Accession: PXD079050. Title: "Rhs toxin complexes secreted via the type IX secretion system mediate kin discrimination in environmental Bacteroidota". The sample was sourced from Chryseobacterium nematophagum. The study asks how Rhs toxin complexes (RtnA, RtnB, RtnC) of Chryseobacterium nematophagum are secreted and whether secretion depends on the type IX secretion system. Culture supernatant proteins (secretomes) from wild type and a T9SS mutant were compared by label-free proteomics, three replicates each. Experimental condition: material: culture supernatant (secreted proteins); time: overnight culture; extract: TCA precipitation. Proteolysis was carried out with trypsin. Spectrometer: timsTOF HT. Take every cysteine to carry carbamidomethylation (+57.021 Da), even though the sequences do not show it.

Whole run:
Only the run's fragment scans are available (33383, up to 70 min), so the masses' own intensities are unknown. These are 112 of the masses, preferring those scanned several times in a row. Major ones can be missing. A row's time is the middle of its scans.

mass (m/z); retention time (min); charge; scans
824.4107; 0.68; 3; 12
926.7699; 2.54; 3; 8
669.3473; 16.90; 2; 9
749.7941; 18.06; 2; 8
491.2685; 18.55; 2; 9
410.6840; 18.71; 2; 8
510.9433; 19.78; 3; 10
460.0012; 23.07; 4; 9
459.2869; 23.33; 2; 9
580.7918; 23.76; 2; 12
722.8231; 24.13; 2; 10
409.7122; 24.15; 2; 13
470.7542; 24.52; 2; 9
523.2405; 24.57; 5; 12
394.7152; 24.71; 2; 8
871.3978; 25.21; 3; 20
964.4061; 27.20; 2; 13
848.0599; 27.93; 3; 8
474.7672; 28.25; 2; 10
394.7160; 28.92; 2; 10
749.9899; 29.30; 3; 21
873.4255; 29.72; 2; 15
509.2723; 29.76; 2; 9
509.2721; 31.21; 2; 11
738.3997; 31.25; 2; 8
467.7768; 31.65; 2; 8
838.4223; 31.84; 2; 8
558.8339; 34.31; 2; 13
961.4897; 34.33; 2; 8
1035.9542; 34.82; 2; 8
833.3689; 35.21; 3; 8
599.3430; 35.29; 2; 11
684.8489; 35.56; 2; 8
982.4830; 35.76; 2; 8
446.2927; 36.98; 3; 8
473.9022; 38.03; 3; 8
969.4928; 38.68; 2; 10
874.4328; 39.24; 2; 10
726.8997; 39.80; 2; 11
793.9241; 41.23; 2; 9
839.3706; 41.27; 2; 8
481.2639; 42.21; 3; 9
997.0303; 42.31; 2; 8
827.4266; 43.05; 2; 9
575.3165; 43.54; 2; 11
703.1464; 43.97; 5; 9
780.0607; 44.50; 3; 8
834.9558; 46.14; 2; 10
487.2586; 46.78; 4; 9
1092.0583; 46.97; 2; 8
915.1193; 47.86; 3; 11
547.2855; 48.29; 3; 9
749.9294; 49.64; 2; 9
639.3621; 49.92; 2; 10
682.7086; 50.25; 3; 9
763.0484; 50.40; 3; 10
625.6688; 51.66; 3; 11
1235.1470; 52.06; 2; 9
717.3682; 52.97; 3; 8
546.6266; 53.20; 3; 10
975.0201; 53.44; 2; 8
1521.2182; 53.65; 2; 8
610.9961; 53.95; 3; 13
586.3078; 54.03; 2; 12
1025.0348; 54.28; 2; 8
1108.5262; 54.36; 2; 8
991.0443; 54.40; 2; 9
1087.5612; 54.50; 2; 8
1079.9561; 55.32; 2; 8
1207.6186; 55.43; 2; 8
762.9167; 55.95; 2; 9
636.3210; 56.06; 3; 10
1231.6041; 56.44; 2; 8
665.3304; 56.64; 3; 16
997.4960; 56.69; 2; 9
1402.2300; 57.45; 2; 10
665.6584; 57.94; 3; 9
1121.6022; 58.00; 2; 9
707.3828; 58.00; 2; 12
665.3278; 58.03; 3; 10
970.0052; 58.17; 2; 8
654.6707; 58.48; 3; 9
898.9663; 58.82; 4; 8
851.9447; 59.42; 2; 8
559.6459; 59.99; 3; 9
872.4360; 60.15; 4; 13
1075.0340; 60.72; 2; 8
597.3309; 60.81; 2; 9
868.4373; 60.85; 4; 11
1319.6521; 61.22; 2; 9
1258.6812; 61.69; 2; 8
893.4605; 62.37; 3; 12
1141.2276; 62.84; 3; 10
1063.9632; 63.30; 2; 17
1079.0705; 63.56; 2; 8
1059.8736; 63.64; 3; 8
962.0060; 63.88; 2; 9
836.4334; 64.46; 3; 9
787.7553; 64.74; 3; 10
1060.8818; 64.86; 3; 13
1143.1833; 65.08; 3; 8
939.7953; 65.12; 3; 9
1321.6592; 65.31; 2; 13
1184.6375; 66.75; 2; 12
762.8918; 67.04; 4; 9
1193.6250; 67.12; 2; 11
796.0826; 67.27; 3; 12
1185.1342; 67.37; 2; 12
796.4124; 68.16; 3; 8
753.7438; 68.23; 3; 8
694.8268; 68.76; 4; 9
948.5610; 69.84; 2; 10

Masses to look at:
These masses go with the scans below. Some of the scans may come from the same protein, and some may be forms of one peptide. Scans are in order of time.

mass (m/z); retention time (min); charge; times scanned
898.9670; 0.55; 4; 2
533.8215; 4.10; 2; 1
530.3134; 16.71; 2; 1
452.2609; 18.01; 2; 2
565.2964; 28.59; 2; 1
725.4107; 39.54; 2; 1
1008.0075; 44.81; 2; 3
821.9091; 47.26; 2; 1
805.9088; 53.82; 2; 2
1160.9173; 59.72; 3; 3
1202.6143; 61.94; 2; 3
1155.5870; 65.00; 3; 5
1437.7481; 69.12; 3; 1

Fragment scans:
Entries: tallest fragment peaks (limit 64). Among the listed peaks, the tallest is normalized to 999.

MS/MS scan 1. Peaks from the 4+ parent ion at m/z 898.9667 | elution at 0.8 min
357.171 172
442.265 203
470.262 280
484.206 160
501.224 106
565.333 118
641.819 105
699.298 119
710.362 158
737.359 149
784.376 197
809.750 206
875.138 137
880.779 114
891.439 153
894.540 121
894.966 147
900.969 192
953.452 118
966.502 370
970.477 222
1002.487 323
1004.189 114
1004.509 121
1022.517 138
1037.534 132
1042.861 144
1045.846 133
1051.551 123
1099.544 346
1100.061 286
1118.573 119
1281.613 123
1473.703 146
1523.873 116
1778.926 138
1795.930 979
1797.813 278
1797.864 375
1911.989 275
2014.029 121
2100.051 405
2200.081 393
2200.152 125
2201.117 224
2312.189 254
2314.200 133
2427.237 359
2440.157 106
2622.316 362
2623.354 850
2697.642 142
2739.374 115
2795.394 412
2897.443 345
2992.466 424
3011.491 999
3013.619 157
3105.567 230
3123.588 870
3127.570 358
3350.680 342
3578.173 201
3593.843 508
Fragment ions: 710.362 -> y_5, 1911.989 -> y_17, 2100.051 -> y_19, 1100.061 -> y_20++, 2312.189 -> y_21, 2427.237 -> y_22, 809.750 -> y_22+++, 2623.354 -> y_24, 2795.394 -> y_26, 3123.588 -> y_29, 3350.680 -> y_32, 470.262 -> b_5, 970.477 -> b_10, 1281.613 -> b_13, 2992.466 -> y_28-H2O, 3105.567 -> y_29-H2O, 565.333 -> b_6-H2O, 953.452 -> b_10-NH3, 442.265 -> a_5
Match: IEAGVINTGDPVDIVGMGDEKLTSTITGVEMFRK
Posterior probability: 0.90
Protein: Elongation factor Tu (tuf, A0A3M7L765)

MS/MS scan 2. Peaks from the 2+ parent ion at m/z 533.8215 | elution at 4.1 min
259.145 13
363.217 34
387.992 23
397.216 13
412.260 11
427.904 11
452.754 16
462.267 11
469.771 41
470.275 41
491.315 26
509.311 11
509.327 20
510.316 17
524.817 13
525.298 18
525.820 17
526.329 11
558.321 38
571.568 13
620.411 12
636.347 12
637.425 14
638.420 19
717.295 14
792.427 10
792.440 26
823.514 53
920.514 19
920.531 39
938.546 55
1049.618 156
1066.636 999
Fragment ions: 412.260 -> y_3, 509.327 -> y_4, 637.425 -> y_5, 823.514 -> y_7, 938.546 -> y_8, 469.771 -> y_8++, 558.321 -> b_5, 792.440 -> b_7, 920.531 -> b_8, 524.817 -> p-H2O++, 1066.636 -> p, 470.275 -> y_8++ 13C
Match: KDSVKPHKK
Posterior probability: 0.99
Protein: Elongation factor Tu (tuf, A0A3M7L765)

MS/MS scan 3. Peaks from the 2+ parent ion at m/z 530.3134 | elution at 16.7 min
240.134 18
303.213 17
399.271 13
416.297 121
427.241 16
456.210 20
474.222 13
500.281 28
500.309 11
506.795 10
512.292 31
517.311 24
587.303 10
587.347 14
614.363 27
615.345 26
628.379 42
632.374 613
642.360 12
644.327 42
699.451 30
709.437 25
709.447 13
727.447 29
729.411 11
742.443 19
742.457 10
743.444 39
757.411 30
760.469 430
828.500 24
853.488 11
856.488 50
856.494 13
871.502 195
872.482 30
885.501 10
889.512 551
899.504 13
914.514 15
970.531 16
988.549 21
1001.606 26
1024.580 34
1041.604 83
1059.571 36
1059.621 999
Fragment ions: 303.213 -> y_2, 416.297 -> y_3, 632.374 -> y_5, 760.469 -> y_6, 889.512 -> y_7, 644.327 -> b_6, 757.411 -> b_7, 885.501 -> b_8, 399.271 -> y_3-NH3, 614.363 -> y_5-H2O, 615.345 -> y_5-NH3, 742.457 -> y_6-H2O, 743.444 -> y_6-NH3, 871.502 -> y_7-H2O, 872.482 -> y_7-NH3, 729.411 -> a_7, 1059.621 -> p, 474.222 -> internal-EKTD
Match: GIEKTDIKR
Posterior probability: 0.99
Protein: Elongation factor Tu (tuf, A0A3M7L765)

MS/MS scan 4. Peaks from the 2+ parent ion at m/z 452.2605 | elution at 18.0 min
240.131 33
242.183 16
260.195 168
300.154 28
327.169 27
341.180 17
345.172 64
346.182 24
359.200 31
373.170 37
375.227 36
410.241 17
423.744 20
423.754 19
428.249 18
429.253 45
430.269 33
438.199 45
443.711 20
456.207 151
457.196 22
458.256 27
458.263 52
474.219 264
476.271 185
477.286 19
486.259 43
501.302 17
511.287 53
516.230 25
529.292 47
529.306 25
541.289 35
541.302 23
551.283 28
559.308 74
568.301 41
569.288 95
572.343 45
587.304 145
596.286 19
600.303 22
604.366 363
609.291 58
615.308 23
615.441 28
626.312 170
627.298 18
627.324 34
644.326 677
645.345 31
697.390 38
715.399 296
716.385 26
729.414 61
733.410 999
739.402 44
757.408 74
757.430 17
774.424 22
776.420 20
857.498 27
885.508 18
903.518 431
Relative to scan 3, this peptide measures about 156.11 Da lighter. Recurring here: scan 3's b_6 and b_7. Moved by the same mass: that scan's y_3 to 260.195 (y_2 here), y_5 to 476.271 (y_4 here), y_6 to 604.366 (y_5 here), y_7 to 733.410 (y_6 here).
Fragment ions: 260.195 -> y_2, 375.227 -> y_3, 476.271 -> y_4, 604.366 -> y_5, 733.410 -> y_6, 423.754 -> y_7++, 300.154 -> b_3, 428.249 -> b_4, 529.292 -> b_5, 644.326 -> b_6, 757.408 -> b_7, 458.263 -> y_4-H2O, 715.399 -> y_6-H2O, 716.385 -> y_6-NH3, 410.241 -> b_4-H2O, 511.287 -> b_5-H2O, 626.312 -> b_6-H2O, 627.298 -> b_6-NH3, 739.402 -> b_7-H2O, 501.302 -> a_5, 729.414 -> a_7, 903.518 -> p, 474.219 -> internal-EKTD
Match: GIEKTDIK
Posterior probability: 0.99
Protein: Elongation factor Tu (tuf, A0A3M7L765)

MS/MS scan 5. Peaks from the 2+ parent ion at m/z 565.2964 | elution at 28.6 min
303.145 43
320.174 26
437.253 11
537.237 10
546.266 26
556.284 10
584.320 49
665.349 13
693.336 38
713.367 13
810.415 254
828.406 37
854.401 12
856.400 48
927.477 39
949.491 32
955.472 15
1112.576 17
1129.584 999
Fragment ions: 437.253 -> y_3, 584.320 -> y_4, 713.367 -> y_5, 810.415 -> y_6, 320.174 -> b_2, 546.266 -> b_4, 693.336 -> b_5, 856.400 -> b_6, 955.472 -> b_7, 949.491 -> y_7-NH3, 303.145 -> b_2-NH3, 828.406 -> a_6, 927.477 -> a_7, 556.284 -> p-H2O++, 1129.584 -> p, 537.237 -> internal-PQ[+0.9840]FY
Match: YRPQ[+0.9840]FYVR
Posterior probability: 0.99
Protein: Elongation factor Tu (tuf, A0A3M7L765)

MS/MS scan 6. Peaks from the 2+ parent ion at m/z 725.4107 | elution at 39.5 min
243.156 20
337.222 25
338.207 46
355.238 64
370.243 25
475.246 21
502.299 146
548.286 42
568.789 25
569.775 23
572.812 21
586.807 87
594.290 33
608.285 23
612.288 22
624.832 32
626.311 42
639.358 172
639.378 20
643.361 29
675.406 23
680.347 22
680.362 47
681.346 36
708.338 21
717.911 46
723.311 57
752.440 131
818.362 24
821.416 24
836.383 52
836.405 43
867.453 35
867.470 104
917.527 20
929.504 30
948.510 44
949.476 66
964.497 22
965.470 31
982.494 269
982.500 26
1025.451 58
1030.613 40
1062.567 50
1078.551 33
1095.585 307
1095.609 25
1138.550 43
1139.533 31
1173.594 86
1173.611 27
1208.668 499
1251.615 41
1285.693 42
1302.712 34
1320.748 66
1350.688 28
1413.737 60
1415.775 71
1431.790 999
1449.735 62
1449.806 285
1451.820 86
Fragment ions: 502.299 -> y_4, 639.358 -> y_5, 752.440 -> y_6, 867.470 -> y_7, 982.494 -> y_8, 1095.585 -> y_9, 548.286 -> y_9++, 1208.668 -> y_10, 355.238 -> b_3, 948.510 -> b_8, 1062.567 -> b_9, 370.243 -> y_3-H2O, 964.497 -> y_8-H2O, 965.470 -> y_8-NH3, 1078.551 -> y_9-NH3, 337.222 -> b_3-H2O, 338.207 -> b_3-NH3, 680.362 -> b_6-H2O, 681.346 -> b_6-NH3, 1173.594 -> b_10-NH3, 586.807 -> b_10-H2O++, 1285.693 -> b_11-H2O, 643.361 -> b_11-H2O++, 1449.806 -> p
Match: QILLDDLHNQLK
Posterior probability: 0.99
Protein: Aspartate aminotransferase family protein (D1632_01490, A0A3M7LGL5)

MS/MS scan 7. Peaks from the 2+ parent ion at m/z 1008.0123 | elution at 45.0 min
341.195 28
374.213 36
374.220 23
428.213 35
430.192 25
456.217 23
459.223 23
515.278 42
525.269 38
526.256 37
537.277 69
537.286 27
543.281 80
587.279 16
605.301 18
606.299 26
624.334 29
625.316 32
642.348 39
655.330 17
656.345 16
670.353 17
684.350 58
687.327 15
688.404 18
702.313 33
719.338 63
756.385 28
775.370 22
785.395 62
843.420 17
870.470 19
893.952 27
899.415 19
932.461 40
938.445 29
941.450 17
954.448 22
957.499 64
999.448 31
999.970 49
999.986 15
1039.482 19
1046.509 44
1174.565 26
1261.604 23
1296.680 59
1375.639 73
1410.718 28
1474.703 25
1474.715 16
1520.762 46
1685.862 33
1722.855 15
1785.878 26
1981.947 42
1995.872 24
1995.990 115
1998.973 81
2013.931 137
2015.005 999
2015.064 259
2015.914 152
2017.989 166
Fragment ions: 341.195 -> y_3, 456.217 -> y_4, 670.353 -> y_6, 870.470 -> y_8, 957.499 -> y_9, 1296.680 -> y_12, 1410.718 -> y_13, 1685.862 -> y_15, 843.420 -> y_15++, 893.952 -> y_16++, 605.301 -> b_5, 719.338 -> b_6, 1520.762 -> y_14-H2O, 459.223 -> b_4-H2O, 587.279 -> b_5-H2O, 702.313 -> b_6-NH3, 2015.005 -> p
Match: DLTFQNPEISSITIDGHK
Posterior probability: 0.90
Protein: Aspartate aminotransferase family protein (D1632_01490, A0A3M7LGL5)
Probably co-isolated: TVDNLVNSQNFTFYAQR (2+), giving 374.213 -> y_3, 430.192 -> b_4, 537.277 -> y_4, 543.281 -> b_5, 642.348 -> b_6, 684.350 -> y_5, 756.385 -> b_7, 785.395 -> y_6, 932.461 -> y_7, 1046.509 -> y_8, 1174.565 -> y_9, 1261.604 -> y_10, 1375.639 -> y_11, 1474.703 -> y_12

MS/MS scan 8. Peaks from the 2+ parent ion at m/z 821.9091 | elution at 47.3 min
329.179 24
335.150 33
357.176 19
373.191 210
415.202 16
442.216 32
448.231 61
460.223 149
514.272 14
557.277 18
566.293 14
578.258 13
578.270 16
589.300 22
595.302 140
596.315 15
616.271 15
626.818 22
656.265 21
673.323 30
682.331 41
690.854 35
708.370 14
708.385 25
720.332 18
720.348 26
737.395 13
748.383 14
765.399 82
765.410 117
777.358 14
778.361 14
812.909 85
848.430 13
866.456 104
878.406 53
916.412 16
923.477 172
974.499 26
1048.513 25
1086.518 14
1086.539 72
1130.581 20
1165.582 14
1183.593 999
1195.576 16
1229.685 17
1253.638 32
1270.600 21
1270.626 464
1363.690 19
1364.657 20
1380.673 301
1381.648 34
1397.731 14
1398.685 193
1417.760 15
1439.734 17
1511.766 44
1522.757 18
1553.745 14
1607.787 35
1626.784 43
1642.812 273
Fragment ions: 335.150 -> y_2, 448.231 -> y_3, 595.302 -> y_4, 708.385 -> y_5, 765.410 -> y_6, 866.456 -> y_7, 923.477 -> y_8, 1086.539 -> y_9, 1183.593 -> y_10, 1270.626 -> y_11, 1398.685 -> y_12, 1511.766 -> y_13, 373.191 -> b_3, 460.223 -> b_4, 557.277 -> b_5, 720.332 -> b_6, 777.358 -> b_7, 878.406 -> b_8, 1048.513 -> b_10, 1195.576 -> b_11, 578.270 -> y_4-NH3, 748.383 -> y_6-NH3, 1165.582 -> y_10-H2O, 1380.673 -> y_12-H2O, 1381.648 -> y_12-NH3, 442.216 -> b_4-H2O, 812.909 -> p-H2O++, 1642.812 -> p, 589.300 -> internal-PYGTGI, 778.361 -> b_7 13C
Match: MLQSPYGTGIFLCR
Posterior probability: 0.99
Protein: Aspartate aminotransferase family protein (D1632_01490, A0A3M7LGL5)

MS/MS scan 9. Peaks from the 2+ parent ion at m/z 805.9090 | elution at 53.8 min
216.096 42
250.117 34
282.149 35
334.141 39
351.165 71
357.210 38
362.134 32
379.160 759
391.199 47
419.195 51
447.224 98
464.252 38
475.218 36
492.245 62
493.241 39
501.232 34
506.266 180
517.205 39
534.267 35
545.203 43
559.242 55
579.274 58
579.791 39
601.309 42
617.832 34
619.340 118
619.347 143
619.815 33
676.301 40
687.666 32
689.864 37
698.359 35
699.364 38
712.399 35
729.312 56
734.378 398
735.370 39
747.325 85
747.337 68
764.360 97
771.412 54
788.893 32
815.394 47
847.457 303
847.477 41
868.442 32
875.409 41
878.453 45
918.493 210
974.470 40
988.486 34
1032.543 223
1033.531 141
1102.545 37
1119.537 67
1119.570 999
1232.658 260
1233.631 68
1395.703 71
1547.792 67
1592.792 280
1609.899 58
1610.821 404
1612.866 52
Fragment ions: 506.266 -> y_4, 619.347 -> y_5, 734.378 -> y_6, 847.457 -> y_7, 918.493 -> y_8, 1032.543 -> y_9, 1119.570 -> y_10, 1232.658 -> y_11, 1395.703 -> y_12, 698.359 -> y_12++, 216.096 -> b_2, 379.160 -> b_3, 492.245 -> b_4, 579.274 -> b_5, 764.360 -> b_7, 357.210 -> y_3-H2O, 1102.545 -> y_10-NH3, 362.134 -> b_3-NH3, 475.218 -> b_4-NH3, 676.301 -> b_6-NH3, 747.325 -> b_7-NH3, 974.470 -> b_9-H2O, 351.165 -> a_3, 464.252 -> a_4, 391.199 -> internal-NYI
Match: TNYISNALDIMEVK
Posterior probability: 0.99
Protein: Aspartate aminotransferase family protein (D1632_01490, A0A3M7LGL5)

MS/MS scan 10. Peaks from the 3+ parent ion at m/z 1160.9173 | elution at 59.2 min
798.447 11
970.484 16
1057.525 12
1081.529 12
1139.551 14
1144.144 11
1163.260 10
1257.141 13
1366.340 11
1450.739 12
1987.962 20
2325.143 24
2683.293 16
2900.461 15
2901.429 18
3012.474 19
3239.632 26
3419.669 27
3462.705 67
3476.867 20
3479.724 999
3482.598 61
Fragment ions: 1987.962 -> y_18, 2683.293 -> y_25, 798.447 -> b_8, 970.484 -> b_10, 2325.143 -> b_23, 1257.141 -> b_25++, 3012.474 -> b_30, 1139.551 -> y_10-NH3
Match: IEAGVINTGDPVDIVGMGDEKLTSTITGVEM[+15.9949]FR
Posterior probability: 0.45
Other candidates: IEAGVINTGDPVDIVGM[+15.9949]GDEKLTSTITGVEMFR (0.15); another sequence or form (0.40)
Protein: Elongation factor Tu (tuf, A0A3M7L765), if the peptide is right

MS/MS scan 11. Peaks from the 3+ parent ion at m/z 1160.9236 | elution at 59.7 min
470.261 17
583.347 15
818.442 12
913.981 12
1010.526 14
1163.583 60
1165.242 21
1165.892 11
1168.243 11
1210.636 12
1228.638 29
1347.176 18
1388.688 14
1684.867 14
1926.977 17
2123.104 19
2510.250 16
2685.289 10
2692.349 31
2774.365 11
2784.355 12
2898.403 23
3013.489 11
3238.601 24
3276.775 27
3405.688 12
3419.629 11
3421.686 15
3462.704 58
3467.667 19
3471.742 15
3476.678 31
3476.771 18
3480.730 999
Fragment ions: 2784.355 -> y_26, 2898.403 -> y_27, 3238.601 -> y_31, 470.261 -> b_5, 583.347 -> b_6, 3480.730 -> p
Match: IEAGVINTGDPVDIVGM[+15.9949]GDEKLTSTITGVEMFR
Posterior probability: 0.30
Other candidates: IEAGVINTGDPVDIVGMGDEKLTSTITGVEM[+15.9949]FR (0.25); another sequence or form (0.45)
Protein: Elongation factor Tu (tuf, A0A3M7L765), if the peptide is right

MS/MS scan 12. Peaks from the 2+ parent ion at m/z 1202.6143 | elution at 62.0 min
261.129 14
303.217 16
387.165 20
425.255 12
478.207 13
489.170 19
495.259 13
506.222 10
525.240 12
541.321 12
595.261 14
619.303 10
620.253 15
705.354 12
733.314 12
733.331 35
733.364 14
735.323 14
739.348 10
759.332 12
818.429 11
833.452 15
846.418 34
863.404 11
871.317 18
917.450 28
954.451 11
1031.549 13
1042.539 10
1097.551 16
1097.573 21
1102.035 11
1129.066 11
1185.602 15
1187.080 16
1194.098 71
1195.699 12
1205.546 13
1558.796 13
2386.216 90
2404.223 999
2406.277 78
Fragment ions: 303.217 -> y_2, 1558.796 -> y_14, 620.253 -> b_5, 733.331 -> b_6, 846.418 -> b_7, 917.450 -> b_8, 1042.539 -> y_9-H2O, 1194.098 -> p-NH3++, 2404.223 -> p
Match: NPYMNIIAIEANEVSEELAKR
Posterior probability: 0.90
Protein: Aspartate aminotransferase family protein (D1632_01490, A0A3M7LGL5)

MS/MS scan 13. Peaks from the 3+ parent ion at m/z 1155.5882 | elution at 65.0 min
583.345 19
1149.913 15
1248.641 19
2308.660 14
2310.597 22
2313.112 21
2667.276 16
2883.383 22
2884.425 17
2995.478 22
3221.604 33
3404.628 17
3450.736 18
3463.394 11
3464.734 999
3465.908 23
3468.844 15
Fragment ions: 2667.276 -> y_25, 2995.478 -> y_28, 583.345 -> b_6, 1149.913 -> p-NH3+++, 3464.734 -> p
Match: IEAGVINTGDPVDIVGMGDEKLTSTITGVEMFR
Posterior probability: 0.60
Other candidates: another sequence or form (0.40)
Protein: Elongation factor Tu (tuf, A0A3M7L765), if the peptide is right

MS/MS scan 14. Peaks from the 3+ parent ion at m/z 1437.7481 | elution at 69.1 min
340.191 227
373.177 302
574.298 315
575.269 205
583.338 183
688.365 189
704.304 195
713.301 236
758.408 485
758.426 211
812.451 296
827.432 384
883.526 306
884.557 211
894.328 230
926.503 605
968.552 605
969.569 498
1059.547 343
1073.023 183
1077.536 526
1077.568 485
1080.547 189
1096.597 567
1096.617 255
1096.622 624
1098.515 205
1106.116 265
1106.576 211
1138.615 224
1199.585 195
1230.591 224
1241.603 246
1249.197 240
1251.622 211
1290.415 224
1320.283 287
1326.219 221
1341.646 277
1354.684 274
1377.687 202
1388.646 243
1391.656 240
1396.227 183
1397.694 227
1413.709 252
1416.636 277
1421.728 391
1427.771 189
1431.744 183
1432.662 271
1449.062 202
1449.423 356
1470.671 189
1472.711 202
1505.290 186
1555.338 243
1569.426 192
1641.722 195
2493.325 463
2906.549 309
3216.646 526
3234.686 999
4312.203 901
Fragment ions: 574.298 -> y_5, 758.408 -> y_7, 968.552 -> y_9, 1096.617 -> y_10, 2493.325 -> y_23, 3234.686 -> y_30, 575.269 -> b_6, 704.304 -> b_7, 1077.536 -> b_10, 3216.646 -> y_30-H2O, 1059.547 -> b_10-H2O, 1431.744 -> p-H2O+++
Match: TTDVTGEIFLPEGVEMVMPGDNLTITVELLQPIALNDGLR
Posterior probability: 0.60
Other candidates: another sequence or form (0.40)
Protein: Elongation factor Tu (tuf, A0A3M7L765), if the peptide is right

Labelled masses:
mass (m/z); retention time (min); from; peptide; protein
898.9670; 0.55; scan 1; IEAGVINTGDPVDIVGMGDEKLTSTITGVEMFRK; tuf
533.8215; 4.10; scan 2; KDSVKPHKK; tuf
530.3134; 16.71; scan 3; GIEKTDIKR; tuf
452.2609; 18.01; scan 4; GIEKTDIK; tuf
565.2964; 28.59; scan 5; YRPQ[+0.9840]FYVR; tuf
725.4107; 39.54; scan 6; QILLDDLHNQLK; Aspartate aminotransferase family protein (A0A3M7LGL5)
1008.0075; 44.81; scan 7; DLTFQNPEISSITIDGHK; Aspartate aminotransferase family protein (A0A3M7LGL5)
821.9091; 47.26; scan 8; MLQSPYGTGIFLCR; Aspartate aminotransferase family protein (A0A3M7LGL5)
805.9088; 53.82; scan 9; TNYISNALDIMEVK; Aspartate aminotransferase family protein (A0A3M7LGL5)
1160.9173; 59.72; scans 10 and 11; IEAGVINTGDPVDIVGMGDEKLTSTITGVEM[+15.9949]FR (only a guess); tuf, if the peptide is right
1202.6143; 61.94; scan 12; NPYMNIIAIEANEVSEELAKR; Aspartate aminotransferase family protein (A0A3M7LGL5)
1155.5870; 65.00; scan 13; IEAGVINTGDPVDIVGMGDEKLTSTITGVEMFR (uncertain); tuf, if the peptide is right
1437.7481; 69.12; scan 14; TTDVTGEIFLPEGVEMVMPGDNLTITVELLQPIALNDGLR (uncertain); tuf, if the peptide is right

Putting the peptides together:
- Scans 1, 2, 3, 4 and 5: 5 peptides of Elongation factor Tu (tuf, A0A3M7L765). These scans cover residues 232-265, 282-290, 297-305 and 328-335 of its 395 residues. Scans 10, 11, 13 and 14 may belong here too.
- Scans 6, 7, 8, 9 and 12: 5 peptides of Aspartate aminotransferase family protein (D1632_01490, A0A3M7LGL5). These scans cover residues 171-182, 244-275, 332-345 and 349-369 of its 417 residues.